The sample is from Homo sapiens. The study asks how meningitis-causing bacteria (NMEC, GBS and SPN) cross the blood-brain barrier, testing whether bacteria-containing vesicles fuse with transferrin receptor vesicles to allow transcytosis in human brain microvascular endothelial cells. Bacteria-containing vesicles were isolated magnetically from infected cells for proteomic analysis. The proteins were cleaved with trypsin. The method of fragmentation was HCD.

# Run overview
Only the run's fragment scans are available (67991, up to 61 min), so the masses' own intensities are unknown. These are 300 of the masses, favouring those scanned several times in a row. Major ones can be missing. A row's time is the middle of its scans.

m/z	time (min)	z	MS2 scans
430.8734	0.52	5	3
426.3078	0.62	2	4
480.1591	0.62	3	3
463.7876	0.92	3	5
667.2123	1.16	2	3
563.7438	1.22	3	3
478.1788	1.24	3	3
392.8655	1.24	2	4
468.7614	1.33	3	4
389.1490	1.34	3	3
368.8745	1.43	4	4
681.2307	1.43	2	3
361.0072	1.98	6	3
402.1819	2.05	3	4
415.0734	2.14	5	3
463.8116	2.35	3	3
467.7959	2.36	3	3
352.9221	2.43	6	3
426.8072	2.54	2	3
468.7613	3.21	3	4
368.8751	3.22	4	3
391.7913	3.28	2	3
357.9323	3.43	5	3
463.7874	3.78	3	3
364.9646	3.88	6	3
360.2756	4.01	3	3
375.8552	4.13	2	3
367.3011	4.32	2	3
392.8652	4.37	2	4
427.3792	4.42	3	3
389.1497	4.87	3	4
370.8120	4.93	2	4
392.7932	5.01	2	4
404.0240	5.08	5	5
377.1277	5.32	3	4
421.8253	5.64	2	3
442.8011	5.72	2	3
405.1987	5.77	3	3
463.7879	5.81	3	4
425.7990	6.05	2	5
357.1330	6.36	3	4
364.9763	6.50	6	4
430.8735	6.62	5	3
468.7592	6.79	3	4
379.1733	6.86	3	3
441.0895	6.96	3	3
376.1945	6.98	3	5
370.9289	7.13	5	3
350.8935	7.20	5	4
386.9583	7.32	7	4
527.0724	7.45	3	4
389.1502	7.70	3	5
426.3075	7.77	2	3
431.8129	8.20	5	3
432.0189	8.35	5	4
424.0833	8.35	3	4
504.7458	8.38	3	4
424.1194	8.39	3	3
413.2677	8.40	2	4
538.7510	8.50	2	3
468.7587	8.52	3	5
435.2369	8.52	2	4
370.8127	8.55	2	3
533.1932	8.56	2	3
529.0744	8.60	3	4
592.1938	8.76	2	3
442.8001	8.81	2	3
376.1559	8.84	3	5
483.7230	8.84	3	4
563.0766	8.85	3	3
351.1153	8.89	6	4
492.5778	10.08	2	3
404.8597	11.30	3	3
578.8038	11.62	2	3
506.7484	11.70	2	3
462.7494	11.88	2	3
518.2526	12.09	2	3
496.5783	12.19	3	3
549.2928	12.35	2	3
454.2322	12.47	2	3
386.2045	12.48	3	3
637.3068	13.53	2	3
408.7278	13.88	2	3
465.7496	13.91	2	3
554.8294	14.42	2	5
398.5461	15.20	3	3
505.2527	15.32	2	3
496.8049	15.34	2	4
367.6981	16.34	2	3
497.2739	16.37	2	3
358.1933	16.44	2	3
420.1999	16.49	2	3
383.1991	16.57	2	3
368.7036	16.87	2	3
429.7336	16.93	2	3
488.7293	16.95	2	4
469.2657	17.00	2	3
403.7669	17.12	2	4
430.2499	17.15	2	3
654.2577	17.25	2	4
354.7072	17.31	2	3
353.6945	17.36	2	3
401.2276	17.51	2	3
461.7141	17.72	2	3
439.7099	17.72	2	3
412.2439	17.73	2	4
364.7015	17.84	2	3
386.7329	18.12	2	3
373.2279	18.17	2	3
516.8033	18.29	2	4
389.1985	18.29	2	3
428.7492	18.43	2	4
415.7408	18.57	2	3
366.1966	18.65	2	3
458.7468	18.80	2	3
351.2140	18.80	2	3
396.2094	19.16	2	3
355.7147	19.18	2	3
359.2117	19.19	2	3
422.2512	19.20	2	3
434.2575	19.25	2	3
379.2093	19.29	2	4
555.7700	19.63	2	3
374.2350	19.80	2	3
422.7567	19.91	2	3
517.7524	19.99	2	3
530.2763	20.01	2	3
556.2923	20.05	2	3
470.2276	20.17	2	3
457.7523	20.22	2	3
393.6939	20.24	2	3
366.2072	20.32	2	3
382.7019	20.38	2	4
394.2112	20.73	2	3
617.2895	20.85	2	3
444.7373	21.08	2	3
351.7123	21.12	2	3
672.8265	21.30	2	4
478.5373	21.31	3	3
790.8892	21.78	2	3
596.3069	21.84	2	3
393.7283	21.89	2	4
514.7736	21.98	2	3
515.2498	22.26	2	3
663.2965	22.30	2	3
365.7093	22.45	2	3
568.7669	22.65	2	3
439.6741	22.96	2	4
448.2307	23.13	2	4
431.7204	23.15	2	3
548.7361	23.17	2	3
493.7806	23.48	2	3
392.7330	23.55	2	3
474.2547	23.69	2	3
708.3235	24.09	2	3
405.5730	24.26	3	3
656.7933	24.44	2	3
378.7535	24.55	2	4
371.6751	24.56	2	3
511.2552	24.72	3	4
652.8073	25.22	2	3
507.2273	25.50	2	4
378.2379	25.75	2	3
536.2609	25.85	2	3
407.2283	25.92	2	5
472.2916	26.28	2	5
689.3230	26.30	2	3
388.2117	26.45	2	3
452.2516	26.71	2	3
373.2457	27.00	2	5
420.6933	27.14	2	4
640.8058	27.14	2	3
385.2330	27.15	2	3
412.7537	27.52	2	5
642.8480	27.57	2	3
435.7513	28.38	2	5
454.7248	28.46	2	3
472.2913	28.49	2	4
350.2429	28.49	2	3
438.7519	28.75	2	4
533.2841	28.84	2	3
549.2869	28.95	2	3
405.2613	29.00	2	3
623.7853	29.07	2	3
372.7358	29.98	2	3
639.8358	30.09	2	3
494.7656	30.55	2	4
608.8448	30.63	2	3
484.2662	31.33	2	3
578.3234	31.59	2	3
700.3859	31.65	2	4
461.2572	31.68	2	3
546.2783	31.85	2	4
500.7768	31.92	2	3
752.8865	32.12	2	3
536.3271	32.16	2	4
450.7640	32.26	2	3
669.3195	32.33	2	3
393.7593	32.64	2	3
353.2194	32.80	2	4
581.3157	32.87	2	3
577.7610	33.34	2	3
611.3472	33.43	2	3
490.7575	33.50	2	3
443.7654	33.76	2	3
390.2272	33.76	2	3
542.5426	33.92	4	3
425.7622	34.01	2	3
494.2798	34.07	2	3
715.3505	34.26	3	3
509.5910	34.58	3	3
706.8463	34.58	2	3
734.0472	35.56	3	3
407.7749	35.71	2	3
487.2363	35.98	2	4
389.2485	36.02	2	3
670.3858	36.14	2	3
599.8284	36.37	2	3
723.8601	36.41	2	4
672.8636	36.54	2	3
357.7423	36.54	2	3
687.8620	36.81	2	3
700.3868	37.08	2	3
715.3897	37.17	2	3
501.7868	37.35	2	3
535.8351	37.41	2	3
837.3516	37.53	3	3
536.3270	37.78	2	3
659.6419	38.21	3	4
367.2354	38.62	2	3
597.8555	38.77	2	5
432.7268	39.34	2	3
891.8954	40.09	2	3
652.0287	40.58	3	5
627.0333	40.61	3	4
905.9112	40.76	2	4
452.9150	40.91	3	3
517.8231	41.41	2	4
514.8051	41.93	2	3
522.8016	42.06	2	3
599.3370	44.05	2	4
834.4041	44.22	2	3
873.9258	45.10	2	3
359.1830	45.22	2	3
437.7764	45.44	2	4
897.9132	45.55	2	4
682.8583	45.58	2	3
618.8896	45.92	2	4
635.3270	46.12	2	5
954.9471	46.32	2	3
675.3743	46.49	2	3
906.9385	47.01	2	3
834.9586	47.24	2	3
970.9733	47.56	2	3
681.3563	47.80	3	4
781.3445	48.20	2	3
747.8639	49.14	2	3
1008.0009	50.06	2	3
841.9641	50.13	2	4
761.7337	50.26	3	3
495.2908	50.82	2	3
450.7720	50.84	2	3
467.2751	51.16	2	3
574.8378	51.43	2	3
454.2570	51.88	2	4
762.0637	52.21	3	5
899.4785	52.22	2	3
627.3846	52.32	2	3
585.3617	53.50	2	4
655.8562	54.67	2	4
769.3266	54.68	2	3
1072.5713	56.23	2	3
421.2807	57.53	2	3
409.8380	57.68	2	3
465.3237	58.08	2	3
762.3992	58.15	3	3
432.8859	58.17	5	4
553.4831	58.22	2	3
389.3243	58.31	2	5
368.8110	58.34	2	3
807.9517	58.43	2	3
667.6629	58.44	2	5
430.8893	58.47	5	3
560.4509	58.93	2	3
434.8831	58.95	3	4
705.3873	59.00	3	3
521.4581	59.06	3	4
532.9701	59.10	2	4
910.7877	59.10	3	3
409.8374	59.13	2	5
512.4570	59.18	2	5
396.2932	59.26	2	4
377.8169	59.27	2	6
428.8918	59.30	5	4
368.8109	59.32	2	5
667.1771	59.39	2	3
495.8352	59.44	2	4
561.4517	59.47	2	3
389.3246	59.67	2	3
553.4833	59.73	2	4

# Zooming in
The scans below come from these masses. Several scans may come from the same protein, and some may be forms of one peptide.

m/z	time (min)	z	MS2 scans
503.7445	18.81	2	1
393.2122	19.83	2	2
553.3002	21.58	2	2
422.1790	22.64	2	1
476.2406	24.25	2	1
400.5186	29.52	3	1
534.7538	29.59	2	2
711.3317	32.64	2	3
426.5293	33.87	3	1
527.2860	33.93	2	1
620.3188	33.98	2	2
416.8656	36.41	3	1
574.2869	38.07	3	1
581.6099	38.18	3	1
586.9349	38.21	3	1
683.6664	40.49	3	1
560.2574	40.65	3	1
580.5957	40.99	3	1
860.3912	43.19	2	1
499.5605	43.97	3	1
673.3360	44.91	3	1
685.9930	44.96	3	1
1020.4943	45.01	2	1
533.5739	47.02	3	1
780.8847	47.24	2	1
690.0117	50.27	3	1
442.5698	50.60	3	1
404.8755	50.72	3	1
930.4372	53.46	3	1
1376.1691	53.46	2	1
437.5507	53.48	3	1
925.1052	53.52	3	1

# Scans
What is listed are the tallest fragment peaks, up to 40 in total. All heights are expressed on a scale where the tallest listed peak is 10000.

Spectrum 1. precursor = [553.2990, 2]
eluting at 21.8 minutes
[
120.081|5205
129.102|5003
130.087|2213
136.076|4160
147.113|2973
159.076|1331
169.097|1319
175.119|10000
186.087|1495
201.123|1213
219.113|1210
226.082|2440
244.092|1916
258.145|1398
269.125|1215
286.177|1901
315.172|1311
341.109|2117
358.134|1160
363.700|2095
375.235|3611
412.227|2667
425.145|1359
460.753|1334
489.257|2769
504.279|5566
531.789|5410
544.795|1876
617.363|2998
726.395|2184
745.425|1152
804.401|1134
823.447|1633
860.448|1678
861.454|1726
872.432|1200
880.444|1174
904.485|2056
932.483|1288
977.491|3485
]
Annotated peaks: 147.113: y1 +K | 880.444: y8 | 977.491: y9 +P | 489.257: y9^2+ | 129.102: y1-18 | 130.087: y1-17
Candidate: KPDIDITGPK and a sodium ion in place of a proton (+21.982 Da), position not fixed by the fragments
Match probability: 40%
Source protein: Neuroblast differentiation-associated protein AHNAK (AHNAK, Q09666), if the peptide is right

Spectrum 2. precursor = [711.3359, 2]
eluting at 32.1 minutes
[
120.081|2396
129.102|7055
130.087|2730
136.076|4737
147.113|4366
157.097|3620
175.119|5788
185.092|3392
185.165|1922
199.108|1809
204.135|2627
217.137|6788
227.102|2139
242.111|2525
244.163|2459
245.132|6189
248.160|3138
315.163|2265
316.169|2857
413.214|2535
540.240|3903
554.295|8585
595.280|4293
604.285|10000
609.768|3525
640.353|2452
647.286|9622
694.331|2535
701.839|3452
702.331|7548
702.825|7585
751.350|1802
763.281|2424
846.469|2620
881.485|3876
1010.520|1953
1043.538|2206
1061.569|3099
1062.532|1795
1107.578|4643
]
Annotated peaks: 147.113: y1 +K | 204.135: y2 +G | 604.285: y11^2+ | 763.281: b7 | 129.102: y1-18 | 130.087: y1-17 | 315.163: y3-17 | 595.280: y11-18^2+ | 702.331: parent-18^2+ | 702.825: parent-17^2+
Candidate: VDINAPDVEVQGK plus a calcium ion in place of two protons (+37.947 Da), site not determined
Match probability: 40%
Source protein: Neuroblast differentiation-associated protein AHNAK (AHNAK, Q09666), if the peptide is right

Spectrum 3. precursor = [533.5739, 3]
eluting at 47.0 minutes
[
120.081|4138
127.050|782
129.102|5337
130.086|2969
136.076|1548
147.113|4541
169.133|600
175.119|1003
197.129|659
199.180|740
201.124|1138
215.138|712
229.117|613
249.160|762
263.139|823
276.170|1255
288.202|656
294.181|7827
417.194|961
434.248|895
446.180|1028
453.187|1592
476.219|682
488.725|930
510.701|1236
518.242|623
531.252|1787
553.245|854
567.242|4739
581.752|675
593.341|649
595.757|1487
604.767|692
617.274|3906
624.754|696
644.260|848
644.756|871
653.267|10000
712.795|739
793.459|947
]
Annotated peaks: 147.113: y1 +K | 294.181: y2 +F | 129.102: y1-18 | 130.086: y1-17 | 276.170: y2-18 | 120.081: imm F
Candidate: GDLDIAGPNLEGDFK + a calcium ion in place of two protons (+37.947 Da) (site open)
Match probability: 40%
Source protein: Neuroblast differentiation-associated protein AHNAK (AHNAK, Q09666), if the peptide is right

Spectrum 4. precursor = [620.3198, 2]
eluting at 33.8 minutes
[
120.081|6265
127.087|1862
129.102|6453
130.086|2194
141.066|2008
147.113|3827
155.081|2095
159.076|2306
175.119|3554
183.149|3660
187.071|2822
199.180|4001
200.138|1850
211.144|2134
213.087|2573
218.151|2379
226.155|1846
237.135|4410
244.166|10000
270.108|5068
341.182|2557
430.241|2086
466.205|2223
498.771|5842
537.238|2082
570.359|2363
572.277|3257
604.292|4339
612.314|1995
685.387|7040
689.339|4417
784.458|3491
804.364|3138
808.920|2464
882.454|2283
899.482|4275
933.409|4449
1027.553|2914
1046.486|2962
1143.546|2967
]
Annotated peaks: 147.113: y1 +K | 244.166: y2 +P | 570.359: y5 +VNL | 685.387: y6 +D | 784.458: y7 +V | 899.482: y8 +D | 498.771: y9^2+ +P | 187.071: b2 +GE | 129.102: y1-18 | 130.086: y1-17 | 226.155: y2-18 | 882.454: y8-17 | 159.076: a2 | 270.108: int. GPD
Candidate: GEGPDVDVNLPK
Match probability: 90%
Source protein: Neuroblast differentiation-associated protein AHNAK (AHNAK, Q09666)

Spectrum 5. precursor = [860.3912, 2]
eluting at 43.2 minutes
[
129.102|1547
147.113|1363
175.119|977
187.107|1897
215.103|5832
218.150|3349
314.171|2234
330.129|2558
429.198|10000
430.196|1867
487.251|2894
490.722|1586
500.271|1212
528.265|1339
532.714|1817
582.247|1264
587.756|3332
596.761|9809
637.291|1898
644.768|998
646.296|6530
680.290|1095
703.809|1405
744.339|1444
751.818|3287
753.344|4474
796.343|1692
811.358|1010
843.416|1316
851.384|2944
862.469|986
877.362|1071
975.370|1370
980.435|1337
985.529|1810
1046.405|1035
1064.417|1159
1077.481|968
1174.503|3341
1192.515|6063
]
Annotated peaks: no ion series assigned
Candidate: not identified

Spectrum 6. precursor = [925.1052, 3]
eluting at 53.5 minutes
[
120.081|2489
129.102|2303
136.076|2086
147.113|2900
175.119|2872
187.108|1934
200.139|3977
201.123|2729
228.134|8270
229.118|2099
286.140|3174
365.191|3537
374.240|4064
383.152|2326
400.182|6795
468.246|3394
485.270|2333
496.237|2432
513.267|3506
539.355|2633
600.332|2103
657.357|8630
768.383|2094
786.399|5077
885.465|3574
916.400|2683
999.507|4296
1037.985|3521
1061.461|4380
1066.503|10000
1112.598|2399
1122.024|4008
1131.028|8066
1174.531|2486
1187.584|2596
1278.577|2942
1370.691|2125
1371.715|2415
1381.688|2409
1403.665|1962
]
Annotated peaks: 147.113: y1 +K | 374.240: y4 +GGL | 600.332: y6 +PE | 657.357: y7 +G | 786.399: y8 +E | 885.465: y9 +V | 999.507: y10 +N | 1112.598: y11 +L | 1381.688: y14 +GPD | 1037.985: y20^2+ | 1066.503: y21^2+ +G | 1131.028: y22^2+ +E | 286.140: b3 +GDI | 400.182: b4 +N | 513.267: b5 +I | 129.102: y1-18 | 485.270: y5-18 | 768.383: y8-18 | 1122.024: y22-18^2+ | 383.152: b4-17 | 496.237: b5-17 | 200.139: int. IN-28 | 201.123: int. DI-28 | 228.134: int. IN | 229.118: int. DI
Candidate: GDINIEGPSMNIEGPDLNVEGPEGGLK + a sodium ion in place of a proton (+21.982 Da) (site open)
Match probability: 90%
Source protein: Neuroblast differentiation-associated protein AHNAK (AHNAK, Q09666)

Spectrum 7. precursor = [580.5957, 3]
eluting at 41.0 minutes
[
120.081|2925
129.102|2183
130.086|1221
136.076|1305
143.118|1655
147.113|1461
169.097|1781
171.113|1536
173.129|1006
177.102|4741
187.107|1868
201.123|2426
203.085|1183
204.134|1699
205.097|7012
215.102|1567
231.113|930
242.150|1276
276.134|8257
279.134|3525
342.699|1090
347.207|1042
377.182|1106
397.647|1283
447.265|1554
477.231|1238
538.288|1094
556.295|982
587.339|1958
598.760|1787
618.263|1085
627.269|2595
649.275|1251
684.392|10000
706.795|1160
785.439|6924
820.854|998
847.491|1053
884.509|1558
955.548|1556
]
Annotated peaks: 147.113: y1 +K | 204.134: y2 +G | 477.231: y5 +GSE | 598.760: y11^2+ | 649.275: y12^2+ +T | 706.795: y13^2+ +D | 820.854: y15^2+ +DI | 215.102: b2 +VD | 129.102: y1-18 | 130.086: y1-17 | 187.107: a2
Candidate: VDIDTPDINIEGSEGK with a calcium ion in place of two protons (+37.947 Da); the site is not settled
Match probability: 90%
Source protein: Neuroblast differentiation-associated protein AHNAK (AHNAK, Q09666)

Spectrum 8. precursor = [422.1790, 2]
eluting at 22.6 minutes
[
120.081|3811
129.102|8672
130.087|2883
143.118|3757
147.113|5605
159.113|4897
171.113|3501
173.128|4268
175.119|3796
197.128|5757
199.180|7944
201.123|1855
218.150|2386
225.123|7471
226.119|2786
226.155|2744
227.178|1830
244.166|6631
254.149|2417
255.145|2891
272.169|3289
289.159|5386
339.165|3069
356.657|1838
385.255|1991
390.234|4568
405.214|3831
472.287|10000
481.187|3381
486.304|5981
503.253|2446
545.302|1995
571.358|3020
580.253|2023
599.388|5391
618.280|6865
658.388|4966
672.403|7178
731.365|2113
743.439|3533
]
Annotated peaks: 356.657: y6^2+
Candidate: MPDMHVN
Match probability: 45%
Source protein: Neuroblast differentiation-associated protein AHNAK (AHNAK, Q09666), if the peptide is right

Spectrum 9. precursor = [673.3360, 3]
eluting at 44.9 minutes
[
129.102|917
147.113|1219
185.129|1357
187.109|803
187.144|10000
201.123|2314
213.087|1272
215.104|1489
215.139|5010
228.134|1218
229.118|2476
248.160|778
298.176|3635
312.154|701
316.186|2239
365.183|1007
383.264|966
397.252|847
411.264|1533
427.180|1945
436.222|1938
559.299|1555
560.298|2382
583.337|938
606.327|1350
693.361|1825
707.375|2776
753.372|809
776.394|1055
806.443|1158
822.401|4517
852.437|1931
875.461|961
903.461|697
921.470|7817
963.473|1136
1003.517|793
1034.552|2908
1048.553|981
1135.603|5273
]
Annotated peaks: 147.113: y1 +K | 397.252: y3 +HL | 583.337: y4 +W | 852.437: y7 +GPD | 753.372: y13^2+ | 215.104: b2 +VD | 129.102: y1-18 | 963.473: y8-17 | 187.109: a2
Candidate: VDINAPDVDVQGPDWHLK
Match probability: 90%
Source protein: Neuroblast differentiation-associated protein AHNAK (AHNAK, Q09666)
Probable second peptide in the scan: LALNQISQISMK (2+), giving 185.129: b2 | 365.183: y3 | 606.327: y5 | 693.361: y6 | 806.443: y7

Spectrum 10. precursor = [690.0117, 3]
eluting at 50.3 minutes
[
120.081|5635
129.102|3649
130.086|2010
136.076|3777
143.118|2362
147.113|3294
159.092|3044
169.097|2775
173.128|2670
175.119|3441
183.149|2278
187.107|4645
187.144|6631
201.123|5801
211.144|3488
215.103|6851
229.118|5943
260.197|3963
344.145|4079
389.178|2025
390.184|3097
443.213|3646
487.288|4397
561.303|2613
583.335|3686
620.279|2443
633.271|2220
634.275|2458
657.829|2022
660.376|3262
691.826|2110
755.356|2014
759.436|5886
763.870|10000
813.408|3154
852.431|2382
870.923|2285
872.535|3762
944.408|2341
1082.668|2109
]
Annotated peaks: 147.113: y1 +K | 260.197: y2 +L | 583.335: y4 +WH | 657.829: y11^2+ | 763.870: y13^2+ +PD | 813.408: y14^2+ +V | 870.923: y15^2+ +D | 215.103: b2 +VD | 443.213: b4 +ID | 129.102: y1-18 | 130.086: y1-17 | 755.356: y13-17^2+ | 187.107: a2 | 344.145: int. DID | 159.092: imm W
Candidate: VDIDVPDVNVQGPDWHLK and a sodium ion in place of a proton (+21.982 Da), position not fixed by the fragments
Match probability: 40%
Source protein: Neuroblast differentiation-associated protein AHNAK (AHNAK, Q09666), if the peptide is right

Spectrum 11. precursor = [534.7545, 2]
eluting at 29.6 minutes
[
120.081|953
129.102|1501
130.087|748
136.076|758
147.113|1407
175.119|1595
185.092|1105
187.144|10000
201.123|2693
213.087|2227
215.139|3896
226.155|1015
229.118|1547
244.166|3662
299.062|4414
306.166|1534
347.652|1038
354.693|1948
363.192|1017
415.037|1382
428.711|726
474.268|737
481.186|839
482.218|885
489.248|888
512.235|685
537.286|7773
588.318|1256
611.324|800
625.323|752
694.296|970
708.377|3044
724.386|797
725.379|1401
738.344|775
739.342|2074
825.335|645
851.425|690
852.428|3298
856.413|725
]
Annotated peaks: 147.113: y1 +K | 244.166: y2 +P | 489.248: y4 +NM | 588.318: y5 +V | 725.379: y6 +H | 363.192: y6^2+ | 856.413: y7 +M | 428.711: y7^2+ | 213.087: b2 +PD | 481.186: b4 +MH | 694.296: b6 +VN | 347.652: b6^2+ | 825.335: b7 +M | 129.102: y1-18 | 130.087: y1-17 | 226.155: y2-18 | 185.092: a2 | 482.218: int. MHVN
Candidate: PDMHVNMPK
Match probability: 99%
Source protein: Neuroblast differentiation-associated protein AHNAK (AHNAK, Q09666)

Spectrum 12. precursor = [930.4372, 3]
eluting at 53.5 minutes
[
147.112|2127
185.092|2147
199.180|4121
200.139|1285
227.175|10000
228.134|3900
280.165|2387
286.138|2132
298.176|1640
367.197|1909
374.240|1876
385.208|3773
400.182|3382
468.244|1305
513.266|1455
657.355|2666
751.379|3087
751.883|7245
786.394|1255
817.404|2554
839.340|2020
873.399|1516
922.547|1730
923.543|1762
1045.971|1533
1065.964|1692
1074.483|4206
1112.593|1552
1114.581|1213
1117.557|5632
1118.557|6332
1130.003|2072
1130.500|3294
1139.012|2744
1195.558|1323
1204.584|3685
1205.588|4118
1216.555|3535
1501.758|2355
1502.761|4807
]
Annotated peaks: 147.112: y1 +K | 374.240: y4 +GGL | 657.355: y7 +GPE | 786.394: y8 +E | 1112.593: y11 +LNV | 1045.971: y20^2+ | 1074.483: y21^2+ +G | 1139.012: y22^2+ +E | 1195.558: y23^2+ +I | 286.138: b3 +GDI | 400.182: b4 +N | 513.266: b5 +I | 1065.964: y21-17^2+ | 1130.003: y22-18^2+ | 1130.500: y22-17^2+ | 228.134: int. GGL
Candidate: GDINIEGPSM[Oxidation]NIEGPDLNVEGPEGGLK, carrying a sodium ion in place of a proton (+21.982 Da) at an undetermined site
Match probability: 25%
Other candidates: GDINIEGPSMNIEGP[Oxidation]DLNVEGPEGGLK plus a sodium ion in place of a proton (+21.982 Da), site not determined (confidence 10%); GDINIEGP[Oxidation]SMNIEGPDLNVEGPEGGLK with a sodium ion in place of a proton (+21.982 Da) (unlocalised) (confidence 10%)
Source protein: Neuroblast differentiation-associated protein AHNAK (AHNAK, Q09666), if the peptide is right

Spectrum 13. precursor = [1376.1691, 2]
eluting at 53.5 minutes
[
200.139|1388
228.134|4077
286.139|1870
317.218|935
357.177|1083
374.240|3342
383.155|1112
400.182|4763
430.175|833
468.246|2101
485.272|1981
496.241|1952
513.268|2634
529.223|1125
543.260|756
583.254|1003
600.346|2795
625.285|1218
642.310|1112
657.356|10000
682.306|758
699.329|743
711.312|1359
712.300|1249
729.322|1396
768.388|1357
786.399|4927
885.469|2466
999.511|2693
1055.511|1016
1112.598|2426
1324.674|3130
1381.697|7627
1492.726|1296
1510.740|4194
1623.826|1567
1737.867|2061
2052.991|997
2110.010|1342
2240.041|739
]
Compared with scan 6, this peptide measures about 21.97 Da lighter. Recurring here: that scan's b5, y4, y7, y8, y9, y10, y11 and y14. Shifted by that mass, divided by the ion's charge: that scan's y21^2+ to 1055.511.
Annotated peaks: 317.218: y3 +GLK | 374.240: y4 +G | 657.356: y7 +GPE | 786.399: y8 +E | 885.469: y9 +V | 999.511: y10 +N | 1112.598: y11 +L | 1324.674: y13 +PD | 1381.697: y14 +G | 1510.740: y15 +E | 1623.826: y16 +I | 1737.867: y17 +N | 2052.991: y20 +PSM | 2110.010: y21 +G | 1055.511: y21^2+ | 286.139: b3 +GDI | 400.182: b4 +N | 513.268: b5 +I | 642.310: b6 +E | 699.329: b7 +G | 485.272: y5-18 | 768.388: y8-18 | 1492.726: y15-18 | 383.155: b4-17 | 496.241: b5-17 | 625.285: b6-17 | 682.306: b7-17 | 200.139: int. IN-28 | 228.134: int. IN | 357.177: int. NIE | 430.175: int. PSMN | 543.260: int. PSMNI
Candidate: GDINIEGPSMNIEGPDLNVEGPEGGLK
Match probability: 99%
Source protein: Neuroblast differentiation-associated protein AHNAK (AHNAK, Q09666)

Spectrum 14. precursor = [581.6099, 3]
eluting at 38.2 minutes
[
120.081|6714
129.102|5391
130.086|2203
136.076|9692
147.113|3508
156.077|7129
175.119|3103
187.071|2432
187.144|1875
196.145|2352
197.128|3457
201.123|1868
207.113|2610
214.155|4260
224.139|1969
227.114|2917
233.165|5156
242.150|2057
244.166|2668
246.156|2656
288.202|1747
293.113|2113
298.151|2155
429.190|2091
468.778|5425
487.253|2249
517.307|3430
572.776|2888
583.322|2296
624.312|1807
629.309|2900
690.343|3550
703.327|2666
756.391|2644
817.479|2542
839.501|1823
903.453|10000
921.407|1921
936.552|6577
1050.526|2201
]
Annotated peaks: 147.113: y1 +K | 487.253: y5 | 624.312: y6 +H | 129.102: y1-18 | 130.086: y1-17
Candidate: VDIDTPDIDIHGPEGK and a sodium ion in place of a proton (+21.982 Da), position not fixed by the fragments
Match probability: 40%
Source protein: Neuroblast differentiation-associated protein AHNAK (AHNAK, Q09666), if the peptide is right

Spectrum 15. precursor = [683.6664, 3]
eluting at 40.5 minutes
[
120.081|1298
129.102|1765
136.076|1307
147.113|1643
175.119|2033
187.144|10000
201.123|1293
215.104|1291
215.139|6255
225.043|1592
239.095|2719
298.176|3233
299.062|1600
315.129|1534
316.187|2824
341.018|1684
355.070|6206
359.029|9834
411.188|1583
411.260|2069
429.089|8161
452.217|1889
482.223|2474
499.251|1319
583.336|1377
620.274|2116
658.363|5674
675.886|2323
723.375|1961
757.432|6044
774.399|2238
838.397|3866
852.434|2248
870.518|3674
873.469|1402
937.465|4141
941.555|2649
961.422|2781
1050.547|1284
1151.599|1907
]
Annotated peaks: 147.113: y1 +K | 583.336: y4 +WHL | 852.434: y7 +GPD | 215.104: b2 +VD | 961.422: b9 | 129.102: y1-18
Candidate: VDINAPDVDVHGPDWHLK, carrying a sodium ion in place of a proton (+21.982 Da) at an undetermined site
Match probability: 40%
Source protein: Neuroblast differentiation-associated protein AHNAK (AHNAK, Q09666), if the peptide is right

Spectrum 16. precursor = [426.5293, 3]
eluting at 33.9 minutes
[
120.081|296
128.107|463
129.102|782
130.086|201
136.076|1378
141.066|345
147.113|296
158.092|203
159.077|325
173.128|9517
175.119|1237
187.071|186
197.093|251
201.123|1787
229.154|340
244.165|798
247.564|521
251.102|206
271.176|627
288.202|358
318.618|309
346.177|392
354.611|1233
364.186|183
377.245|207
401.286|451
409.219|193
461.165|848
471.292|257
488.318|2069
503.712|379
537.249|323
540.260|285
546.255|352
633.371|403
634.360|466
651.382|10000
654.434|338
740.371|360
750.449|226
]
Annotated peaks: 147.113: y1 +K | 244.165: y2 +P | 471.292: y4 +NL | 546.255: y10^2+ | 187.071: b2 +GE | 129.102: y1-18 | 130.086: y1-17 | 537.249: y10-18^2+ | 159.077: a2
Candidate: GEGPDVDVNLPK with a calcium ion in place of two protons (+37.947 Da) (unlocalised)
Match probability: 40%
Source protein: Neuroblast differentiation-associated protein AHNAK (AHNAK, Q09666), if the peptide is right

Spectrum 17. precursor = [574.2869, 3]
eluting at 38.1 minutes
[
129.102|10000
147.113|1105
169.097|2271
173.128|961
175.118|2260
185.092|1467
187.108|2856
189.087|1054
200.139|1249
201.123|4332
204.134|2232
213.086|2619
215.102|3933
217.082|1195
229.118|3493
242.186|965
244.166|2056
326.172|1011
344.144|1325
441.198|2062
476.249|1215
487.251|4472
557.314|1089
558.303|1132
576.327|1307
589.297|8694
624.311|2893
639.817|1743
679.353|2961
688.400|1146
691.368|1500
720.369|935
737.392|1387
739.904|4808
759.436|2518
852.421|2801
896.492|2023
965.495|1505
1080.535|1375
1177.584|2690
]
Annotated peaks: 147.113: y1 +K | 204.134: y2 +G | 487.251: y5 +GPE | 624.311: y6 +H | 737.392: y7 +I | 852.421: y8 +D | 965.495: y9 +I | 1080.535: y10 +D | 1177.584: y11 +P | 589.297: y11^2+ | 639.817: y12^2+ +T | 215.102: b2 +VD | 129.102: y1-18 | 720.369: y7-17 | 187.108: a2 | 326.172: int. PDI | 344.144: int. DID | 441.198: int. PDID
Candidate: VDIDTPDIDIHGPEGK
Match probability: 99%
Source protein: Neuroblast differentiation-associated protein AHNAK (AHNAK, Q09666)
Probable second peptide in the scan: KLPSVEGLHAIVVSDR (3+), giving 175.118: y1 | 242.186: b2 | 476.249: y4 | 688.400: y6 | 759.436: y7 | 896.492: y8

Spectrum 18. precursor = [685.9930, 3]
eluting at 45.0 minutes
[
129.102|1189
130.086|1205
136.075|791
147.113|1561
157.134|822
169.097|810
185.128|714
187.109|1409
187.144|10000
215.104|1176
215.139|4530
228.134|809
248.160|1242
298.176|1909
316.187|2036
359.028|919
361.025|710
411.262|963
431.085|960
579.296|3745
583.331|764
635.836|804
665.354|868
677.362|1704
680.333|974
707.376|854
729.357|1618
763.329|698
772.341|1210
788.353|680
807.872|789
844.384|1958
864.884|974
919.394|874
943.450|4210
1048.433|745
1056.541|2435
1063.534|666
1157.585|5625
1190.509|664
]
Annotated peaks: 147.113: y1 +K | 583.331: y4 +WHL | 772.341: y13^2+ | 807.872: y14^2+ +A | 864.884: y15^2+ +N | 215.104: b2 +VD | 129.102: y1-18 | 130.086: y1-17 | 187.109: a2
Candidate: VDINAPDVDVQGPDWHLK + a potassium ion in place of a proton (+37.956 Da) (site open)
Match probability: 40%
Source protein: Neuroblast differentiation-associated protein AHNAK (AHNAK, Q09666), if the peptide is right

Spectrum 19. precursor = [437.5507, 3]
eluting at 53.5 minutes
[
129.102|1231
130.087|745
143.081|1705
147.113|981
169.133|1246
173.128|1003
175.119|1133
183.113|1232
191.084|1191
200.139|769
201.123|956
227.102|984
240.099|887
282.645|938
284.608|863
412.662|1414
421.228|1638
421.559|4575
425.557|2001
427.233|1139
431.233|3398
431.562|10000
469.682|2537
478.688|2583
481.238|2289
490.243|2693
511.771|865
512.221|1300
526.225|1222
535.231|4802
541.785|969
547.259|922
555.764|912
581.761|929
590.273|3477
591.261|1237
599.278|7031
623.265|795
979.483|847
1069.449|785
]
Annotated peaks: 147.113: y1 +K | 979.483: y8 | 490.243: y8^2+ | 555.764: y9^2+ +M | 599.278: y10^2+ +S | 201.123: b2 +IS | 129.102: y1-18 | 130.087: y1-17 | 623.265: y5-17 | 481.238: y8-18^2+ | 590.273: y10-18^2+ | 183.113: b2-18 | 173.128: a2
Candidate: ISMPEIDLNLK with a calcium ion in place of two protons (+37.947 Da) (unlocalised)
Match probability: 40%
Source protein: Neuroblast differentiation-associated protein AHNAK (AHNAK, Q09666), if the peptide is right

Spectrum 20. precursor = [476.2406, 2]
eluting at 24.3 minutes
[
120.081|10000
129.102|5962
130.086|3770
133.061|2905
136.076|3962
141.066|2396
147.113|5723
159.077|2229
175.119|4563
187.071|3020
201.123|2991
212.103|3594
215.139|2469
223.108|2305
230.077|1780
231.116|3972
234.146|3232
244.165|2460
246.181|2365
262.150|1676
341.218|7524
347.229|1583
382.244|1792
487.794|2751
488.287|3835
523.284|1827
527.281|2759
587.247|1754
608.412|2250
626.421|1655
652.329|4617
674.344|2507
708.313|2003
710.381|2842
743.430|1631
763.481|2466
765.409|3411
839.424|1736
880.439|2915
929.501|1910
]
Annotated peaks: no ion series assigned
Candidate: unassigned

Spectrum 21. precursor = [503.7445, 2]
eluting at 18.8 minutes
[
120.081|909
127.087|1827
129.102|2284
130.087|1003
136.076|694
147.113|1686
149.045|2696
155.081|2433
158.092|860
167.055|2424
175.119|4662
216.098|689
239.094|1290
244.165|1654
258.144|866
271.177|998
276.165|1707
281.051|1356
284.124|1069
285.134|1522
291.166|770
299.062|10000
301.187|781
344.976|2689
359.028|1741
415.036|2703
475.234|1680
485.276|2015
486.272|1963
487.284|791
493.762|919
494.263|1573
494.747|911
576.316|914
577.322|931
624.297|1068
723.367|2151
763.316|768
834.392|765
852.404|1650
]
Annotated peaks: 147.113: y1 +K | 244.165: y2 +P | 301.187: y3 +G | 487.284: y5 +VS | 624.297: y6 +D[Cation:Na] | 723.367: y7 +V | 852.404: y8 +E | 475.234: y9^2+ +P | 155.081: b2 +GP | 284.124: b3 +E | 763.316: b8 | 129.102: y1-18 | 130.087: y1-17 | 834.392: y8-18 | 127.087: a2
Candidate: GPEVDVSGPK + a sodium ion in place of a proton (+21.982 Da) (site open)
Match probability: 90%
Source protein: Neuroblast differentiation-associated protein AHNAK (AHNAK, Q09666)

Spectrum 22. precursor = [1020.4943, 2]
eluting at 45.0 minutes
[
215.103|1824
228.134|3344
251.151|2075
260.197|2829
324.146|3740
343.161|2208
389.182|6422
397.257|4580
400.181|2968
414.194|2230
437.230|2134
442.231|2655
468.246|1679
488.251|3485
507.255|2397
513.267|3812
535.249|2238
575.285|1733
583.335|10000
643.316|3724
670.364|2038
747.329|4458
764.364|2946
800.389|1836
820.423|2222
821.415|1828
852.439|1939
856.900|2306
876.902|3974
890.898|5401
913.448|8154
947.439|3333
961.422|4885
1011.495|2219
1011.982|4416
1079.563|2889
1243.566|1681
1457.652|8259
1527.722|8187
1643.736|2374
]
Against scan 9, the neutral mass is about 21.99 Da heavier. Recurring here: scan 9's b2, y3, y4 and y7. Shifted by that mass, divided by the ion's charge: scan 9's y13^2+ to 764.364.
Annotated peaks: 260.197: y2 +LK | 397.257: y3 +H | 583.335: y4 +W | 852.439: y7 +GPD | 1079.563: y9 +VQ | 1527.722: y13 | 764.364: y13^2+ | 856.900: y15^2+ +NA | 913.448: y16^2+ +I | 215.103: b2 +VD | 442.231: b4 +IN | 513.267: b5 +A | 747.329: b7 +PD[Cation:Na] | 961.422: b9 +VD | 1457.652: b14 | 1643.736: b15 +W | 890.898: b16^2+ +H | 947.439: b17^2+ +L | 1011.495: parent-18^2+ | 1011.982: parent-17^2+ | 228.134: int. IN | 251.151: int. HL | 324.146: int. WH | 343.161: int. DIN | 400.181: int. DVQG | 437.230: int. WHL
Candidate: VDINAPDVDVQGPDWHLK, carrying a sodium ion in place of a proton (+21.982 Da) at an undetermined site
Match probability: 90%
Source protein: Neuroblast differentiation-associated protein AHNAK (AHNAK, Q09666)

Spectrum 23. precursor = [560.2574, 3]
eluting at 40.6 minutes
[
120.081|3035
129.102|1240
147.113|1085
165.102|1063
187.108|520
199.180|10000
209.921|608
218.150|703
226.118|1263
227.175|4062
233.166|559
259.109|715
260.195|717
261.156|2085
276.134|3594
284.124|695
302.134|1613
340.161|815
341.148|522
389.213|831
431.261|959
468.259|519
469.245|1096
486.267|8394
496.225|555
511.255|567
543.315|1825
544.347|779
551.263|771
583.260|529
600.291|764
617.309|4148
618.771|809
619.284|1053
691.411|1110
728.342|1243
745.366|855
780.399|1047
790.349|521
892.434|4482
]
Annotated peaks: 147.113: y1 +K | 218.150: y2 +A | 583.260: y11^2+ | 618.771: y12^2+ +A | 790.349: y15^2+ +DID | 129.102: y1-18 | 469.245: y5-18 | 187.108: a2
Candidate: VDIDAPDVSIEGPDAK + a calcium ion in place of two protons (+37.947 Da) (site open)
Match probability: 40%
Other candidates: SIDEMNNAWENLNK as its M+1 isotope (confidence 5%)
Source protein: Neuroblast differentiation-associated protein AHNAK (AHNAK, Q09666), if the peptide is right

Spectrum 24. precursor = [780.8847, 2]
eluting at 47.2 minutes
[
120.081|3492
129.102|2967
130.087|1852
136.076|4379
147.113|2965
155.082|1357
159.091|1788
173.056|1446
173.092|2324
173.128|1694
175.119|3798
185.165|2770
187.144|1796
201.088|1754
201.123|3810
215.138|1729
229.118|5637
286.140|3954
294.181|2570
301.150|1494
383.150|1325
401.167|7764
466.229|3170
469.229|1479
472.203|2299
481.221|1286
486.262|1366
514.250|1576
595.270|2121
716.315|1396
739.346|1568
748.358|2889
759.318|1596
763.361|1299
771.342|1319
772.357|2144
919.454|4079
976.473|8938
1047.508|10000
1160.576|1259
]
Annotated peaks: 147.113: y1 +K | 294.181: y2 +F | 466.229: y4 +GD | 595.270: y5 +E | 919.454: y8 +PNL | 976.473: y9 +G | 1047.508: y10 +A | 173.056: b2 +GD | 286.140: b3 +L | 401.167: b4 +D | 514.250: b5 +I | 129.102: y1-18 | 130.087: y1-17 | 155.082: int. GP | 201.123: int. DL-28 | 229.118: int. DL | 120.081: imm F
Candidate: GDLDIAGPNLEGDFK
Match probability: 99%
Source protein: Neuroblast differentiation-associated protein AHNAK (AHNAK, Q09666)

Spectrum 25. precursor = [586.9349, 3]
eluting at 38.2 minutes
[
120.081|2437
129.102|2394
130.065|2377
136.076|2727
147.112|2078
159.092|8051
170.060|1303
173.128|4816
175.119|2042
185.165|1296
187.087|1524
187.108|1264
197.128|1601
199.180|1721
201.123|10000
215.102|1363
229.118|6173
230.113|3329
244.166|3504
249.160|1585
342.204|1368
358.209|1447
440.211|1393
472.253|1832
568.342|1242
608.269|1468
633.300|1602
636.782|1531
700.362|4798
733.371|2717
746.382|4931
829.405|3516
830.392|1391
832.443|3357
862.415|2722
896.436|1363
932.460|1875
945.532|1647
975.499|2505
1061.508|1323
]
Annotated peaks: 147.112: y1 +K | 608.269: y11^2+ | 215.102: b2 +VD | 636.782: b11^2+ | 129.102: y1-18 | 187.108: a2
Candidate: VDIDTPDIDIHGPEGK plus a calcium ion in place of two protons (+37.947 Da), site not determined
Match probability: 40%
Source protein: Neuroblast differentiation-associated protein AHNAK (AHNAK, Q09666), if the peptide is right

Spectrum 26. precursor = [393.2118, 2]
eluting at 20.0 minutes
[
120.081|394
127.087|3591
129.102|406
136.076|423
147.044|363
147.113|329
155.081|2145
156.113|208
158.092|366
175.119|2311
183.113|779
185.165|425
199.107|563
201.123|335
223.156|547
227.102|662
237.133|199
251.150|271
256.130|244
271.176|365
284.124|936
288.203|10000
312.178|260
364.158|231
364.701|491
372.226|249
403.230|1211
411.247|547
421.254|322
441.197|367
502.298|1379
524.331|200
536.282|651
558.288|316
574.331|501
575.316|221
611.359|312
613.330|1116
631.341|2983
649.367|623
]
Annotated peaks: 175.119: y1 +R | 288.203: y2 +I | 403.230: y3 +D | 502.298: y4 +V | 631.341: y5 +E | 364.701: y6^2+ +P | 155.081: b2 +GP | 284.124: b3 +E | 158.092: y1-17 | 271.176: y2-17 | 613.330: y5-18 | 127.087: a2 | 256.130: a3 | 199.107: int. PE-28 | 227.102: int. PE | 441.197: int. PEVD
Candidate: GPEVDIR
Match probability: 99%
Source protein: Neuroblast differentiation-associated protein AHNAK (AHNAK, Q09666)

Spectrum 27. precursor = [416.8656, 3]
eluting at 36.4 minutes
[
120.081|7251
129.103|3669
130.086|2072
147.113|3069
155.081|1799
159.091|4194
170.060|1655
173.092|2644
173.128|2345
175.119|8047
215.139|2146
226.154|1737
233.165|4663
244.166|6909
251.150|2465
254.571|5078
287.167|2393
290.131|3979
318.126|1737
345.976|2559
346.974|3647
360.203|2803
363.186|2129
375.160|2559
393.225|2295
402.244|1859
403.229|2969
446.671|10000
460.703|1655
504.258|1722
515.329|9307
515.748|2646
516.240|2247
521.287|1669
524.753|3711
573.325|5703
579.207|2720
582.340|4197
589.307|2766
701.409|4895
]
Annotated peaks: 147.113: y1 +K | 244.166: y2 +P | 524.753: y10^2+ | 129.103: y1-18 | 130.086: y1-17 | 226.154: y2-18 | 515.748: y10-18^2+ | 516.240: y10-17^2+ | 173.092: a2
Candidate: AEGPDVAVDLPK, carrying a calcium ion in place of two protons (+37.947 Da) at an undetermined site
Match probability: 40%
Source protein: Neuroblast differentiation-associated protein AHNAK (AHNAK, Q09666), if the peptide is right

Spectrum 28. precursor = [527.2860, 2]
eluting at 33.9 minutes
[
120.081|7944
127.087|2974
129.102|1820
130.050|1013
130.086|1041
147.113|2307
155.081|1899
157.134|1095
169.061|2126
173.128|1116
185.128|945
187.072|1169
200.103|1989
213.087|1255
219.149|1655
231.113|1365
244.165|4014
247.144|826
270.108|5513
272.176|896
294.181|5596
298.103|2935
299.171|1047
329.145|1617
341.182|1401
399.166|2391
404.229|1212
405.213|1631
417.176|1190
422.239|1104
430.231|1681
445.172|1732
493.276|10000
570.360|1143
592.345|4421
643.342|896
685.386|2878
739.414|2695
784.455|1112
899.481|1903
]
Relative to scan 4, this peptide measures about 186.07 Da lighter. Recurring here: scan 4's y1, y2, y5, y6, y7 and y8.
Annotated peaks: 147.113: y1 +K | 244.165: y2 +P | 570.360: y5 +VNL | 685.386: y6 +D | 784.455: y7 +V | 899.481: y8 +D | 155.081: b2 +GP | 270.108: b3 +D | 129.102: y1-18 | 130.086: y1-17 | 127.087: a2 | 329.145: int. DVN
Candidate: GPDVDVNLPK
Match probability: 99%
Source protein: Neuroblast differentiation-associated protein AHNAK (AHNAK, Q09666)

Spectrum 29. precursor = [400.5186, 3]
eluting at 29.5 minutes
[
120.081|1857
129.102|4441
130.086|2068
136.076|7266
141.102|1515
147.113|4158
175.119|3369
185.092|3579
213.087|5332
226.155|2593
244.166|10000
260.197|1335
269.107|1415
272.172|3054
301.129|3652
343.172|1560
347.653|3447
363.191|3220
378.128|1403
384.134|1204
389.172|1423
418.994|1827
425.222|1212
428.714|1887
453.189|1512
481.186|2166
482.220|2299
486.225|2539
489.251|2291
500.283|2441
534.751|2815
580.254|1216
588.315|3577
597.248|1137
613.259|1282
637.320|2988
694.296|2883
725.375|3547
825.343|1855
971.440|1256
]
Against scan 11, the neutral mass is about 131.04 Da heavier. Shared peaks include that scan's y1, y2, y4, y5, y6, y6^2+ and y7^2+. Shifted by that mass: that scan's b6 to 825.343 (b7 here).
Annotated peaks: 147.113: y1 +K | 244.166: y2 +P | 489.251: y4 +NM | 588.315: y5 +V | 725.375: y6 +H | 363.191: y6^2+ | 428.714: y7^2+ +M | 971.440: y8 +D | 486.225: y8^2+ | 534.751: y9^2+ +P | 825.343: b7 | 129.102: y1-18 | 130.086: y1-17 | 226.155: y2-18 | 384.134: int. DMH | 481.186: int. PDMH | 482.220: int. MHVN | 580.254: int. PDMHV | 694.296: int. PDMHVN
Candidate: MPDMHVNMPK
Match probability: 99%
Source protein: Neuroblast differentiation-associated protein AHNAK (AHNAK, Q09666)

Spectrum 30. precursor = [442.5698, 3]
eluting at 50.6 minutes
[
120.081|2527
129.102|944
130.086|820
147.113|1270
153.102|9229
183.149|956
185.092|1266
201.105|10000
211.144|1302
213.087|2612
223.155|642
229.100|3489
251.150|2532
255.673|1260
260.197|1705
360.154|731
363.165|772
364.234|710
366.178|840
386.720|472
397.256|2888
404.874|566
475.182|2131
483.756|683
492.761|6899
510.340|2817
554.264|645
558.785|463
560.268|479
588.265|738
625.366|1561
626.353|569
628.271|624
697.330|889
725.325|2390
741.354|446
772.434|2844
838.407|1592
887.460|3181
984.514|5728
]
Annotated peaks: 147.113: y1 +K | 260.197: y2 +L | 397.256: y3 +H | 510.340: y4 +L | 255.673: y4^2+ | 625.366: y5 +D | 772.434: y6 +F | 386.720: y6^2+ | 887.460: y7 +D | 984.514: y8 +P | 492.761: y8^2+ | 404.874: y10^3+ +PM | 211.144: b2 +IP | 554.264: b5 +MPD | 129.102: y1-18 | 130.086: y1-17 | 483.756: y8-18^2+ | 183.149: a2 | 185.092: int. PD-28 | 201.105: int. PM-28 | 213.087: int. PD | 223.155: int. LH-28 | 229.100: int. PM | 251.150: int. LH | 360.154: int. PDF | 364.234: int. LHL | 366.178: int. DLH | 475.182: int. PDFD | 588.265: int. PDFDL | 725.325: int. PDFDLH | 120.081: imm F
Candidate: IPMPDFDLHLK
Match probability: 99%
Source protein: Neuroblast differentiation-associated protein AHNAK (AHNAK, Q09666)

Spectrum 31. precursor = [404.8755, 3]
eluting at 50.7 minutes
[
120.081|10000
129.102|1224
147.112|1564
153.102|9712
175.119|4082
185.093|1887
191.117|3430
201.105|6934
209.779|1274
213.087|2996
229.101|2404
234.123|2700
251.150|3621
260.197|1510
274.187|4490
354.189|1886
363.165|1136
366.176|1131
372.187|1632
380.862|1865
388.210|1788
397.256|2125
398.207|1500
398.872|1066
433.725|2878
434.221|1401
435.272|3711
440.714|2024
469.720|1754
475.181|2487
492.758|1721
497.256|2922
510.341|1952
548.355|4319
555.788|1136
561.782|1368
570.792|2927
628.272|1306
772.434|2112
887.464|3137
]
Compared with scan 30, this peptide measures about 113.08 Da lighter. Shared peaks include that scan's y1, y2, y3, y4, y6, y7 and y8^2+.
Annotated peaks: 147.112: y1 +K | 260.197: y2 +L | 397.256: y3 +H | 510.341: y4 +L | 772.434: y6 +FD | 887.464: y7 +D | 492.758: y8^2+ +P | 229.101: b2 +PM | 129.102: y1-18 | 201.105: a2 | 398.872: parent-18^3+ | 366.176: int. DLH | 475.181: int. PDFD | 120.081: imm F
Candidate: PMPDFDLHLK
Match probability: 99%
Source protein: Neuroblast differentiation-associated protein AHNAK (AHNAK, Q09666)

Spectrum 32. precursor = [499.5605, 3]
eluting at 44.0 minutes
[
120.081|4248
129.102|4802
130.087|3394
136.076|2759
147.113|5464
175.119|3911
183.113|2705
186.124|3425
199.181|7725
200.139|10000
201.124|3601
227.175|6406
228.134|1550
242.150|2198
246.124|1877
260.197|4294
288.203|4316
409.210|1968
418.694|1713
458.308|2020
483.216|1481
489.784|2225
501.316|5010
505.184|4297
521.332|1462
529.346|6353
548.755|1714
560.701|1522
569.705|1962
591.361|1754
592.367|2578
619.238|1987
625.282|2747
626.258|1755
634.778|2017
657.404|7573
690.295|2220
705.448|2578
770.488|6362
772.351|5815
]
Annotated peaks: 147.113: y1 +K | 260.197: y2 +I | 548.755: y9^2+ | 634.778: y11^2+ +GD | 129.102: y1-18 | 130.087: y1-17 | 626.258: y11-17^2+ | 690.295: y12-18^2+ | 201.124: a2
Candidate: VEGDMQVPDLDIK + a calcium ion in place of two protons (+37.947 Da) (site open)
Match probability: 40%
Source protein: Neuroblast differentiation-associated protein AHNAK (AHNAK, Q09666), if the peptide is right

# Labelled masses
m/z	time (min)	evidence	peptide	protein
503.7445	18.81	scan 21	GPEVDVSGPK + a sodium ion in place of a proton (+21.982 Da) (site open)	AHNAK
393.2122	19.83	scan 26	GPEVDIR	AHNAK
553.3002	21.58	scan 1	KPDIDITGPK plus a sodium ion in place of a proton (+21.982 Da), site not determined (only a guess)	AHNAK, if the peptide is right
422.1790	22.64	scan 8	MPDMHVN (only a guess)	AHNAK, if the peptide is right
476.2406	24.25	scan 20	not assigned	-
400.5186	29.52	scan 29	MPDMHVNMPK	AHNAK
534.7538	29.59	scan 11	PDMHVNMPK	AHNAK
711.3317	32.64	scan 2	VDINAPDVEVQGK + a calcium ion in place of two protons (+37.947 Da) (site open) (only a guess)	AHNAK, if the peptide is right
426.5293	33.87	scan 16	GEGPDVDVNLPK + a calcium ion in place of two protons (+37.947 Da) (site open) (only a guess)	AHNAK, if the peptide is right
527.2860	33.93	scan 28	GPDVDVNLPK	AHNAK
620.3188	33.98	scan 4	GEGPDVDVNLPK	AHNAK
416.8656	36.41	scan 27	AEGPDVAVDLPK plus a calcium ion in place of two protons (+37.947 Da), site not determined (only a guess)	AHNAK, if the peptide is right
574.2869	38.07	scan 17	VDIDTPDIDIHGPEGK	AHNAK
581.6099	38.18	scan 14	VDIDTPDIDIHGPEGK, carrying a sodium ion in place of a proton (+21.982 Da) at an undetermined site (only a guess)	AHNAK, if the peptide is right
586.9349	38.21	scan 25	VDIDTPDIDIHGPEGK with a calcium ion in place of two protons (+37.947 Da) (unlocalised) (only a guess)	AHNAK, if the peptide is right
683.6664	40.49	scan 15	VDINAPDVDVHGPDWHLK, carrying a sodium ion in place of a proton (+21.982 Da) at an undetermined site (only a guess)	AHNAK, if the peptide is right
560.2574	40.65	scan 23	VDIDAPDVSIEGPDAK plus a calcium ion in place of two protons (+37.947 Da), site not determined (only a guess)	AHNAK, if the peptide is right
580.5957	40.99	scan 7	VDIDTPDINIEGSEGK, carrying a calcium ion in place of two protons (+37.947 Da) at an undetermined site	AHNAK
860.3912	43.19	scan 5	not assigned	-
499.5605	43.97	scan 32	VEGDMQVPDLDIK, carrying a calcium ion in place of two protons (+37.947 Da) at an undetermined site (only a guess)	AHNAK, if the peptide is right
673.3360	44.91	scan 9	VDINAPDVDVQGPDWHLK	AHNAK
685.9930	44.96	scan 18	VDINAPDVDVQGPDWHLK with a potassium ion in place of a proton (+37.956 Da) (unlocalised) (only a guess)	AHNAK, if the peptide is right
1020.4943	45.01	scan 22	VDINAPDVDVQGPDWHLK plus a sodium ion in place of a proton (+21.982 Da), site not determined	AHNAK
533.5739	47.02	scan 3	GDLDIAGPNLEGDFK, carrying a calcium ion in place of two protons (+37.947 Da) at an undetermined site (only a guess)	AHNAK, if the peptide is right
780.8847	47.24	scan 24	GDLDIAGPNLEGDFK	AHNAK
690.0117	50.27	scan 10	VDIDVPDVNVQGPDWHLK + a sodium ion in place of a proton (+21.982 Da) (site open) (only a guess)	AHNAK, if the peptide is right
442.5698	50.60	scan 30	IPMPDFDLHLK	AHNAK
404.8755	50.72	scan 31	PMPDFDLHLK	AHNAK
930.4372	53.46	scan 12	GDINIEGPSM[Oxidation]NIEGPDLNVEGPEGGLK, carrying a sodium ion in place of a proton (+21.982 Da) at an undetermined site (only a guess)	AHNAK, if the peptide is right
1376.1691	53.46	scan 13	GDINIEGPSMNIEGPDLNVEGPEGGLK	AHNAK
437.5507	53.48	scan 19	ISMPEIDLNLK, carrying a calcium ion in place of two protons (+37.947 Da) at an undetermined site (only a guess)	AHNAK, if the peptide is right
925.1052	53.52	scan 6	GDINIEGPSMNIEGPDLNVEGPEGGLK with a sodium ion in place of a proton (+21.982 Da) (unlocalised)	AHNAK

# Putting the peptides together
- Scans 4, 6, 7, 9, 11, 13, 17, 21, 22, 24, 26, 28, 29, 30 and 31: 13 peptides of Neuroblast differentiation-associated protein AHNAK (AHNAK, Q09666). These scans cover residues 2781-2792, 2963-2973, 2994-3000, 3132-3149, 3283-3292, 3331-3340, 3431-3445, 3501-3527, 3712-3727 and 4096-4111 of its 5890 residues. Scans 1, 2, 3, 8, 10, 12, 14, 15, 16, 18, 19, 23, 25, 27 and 32 may belong here too.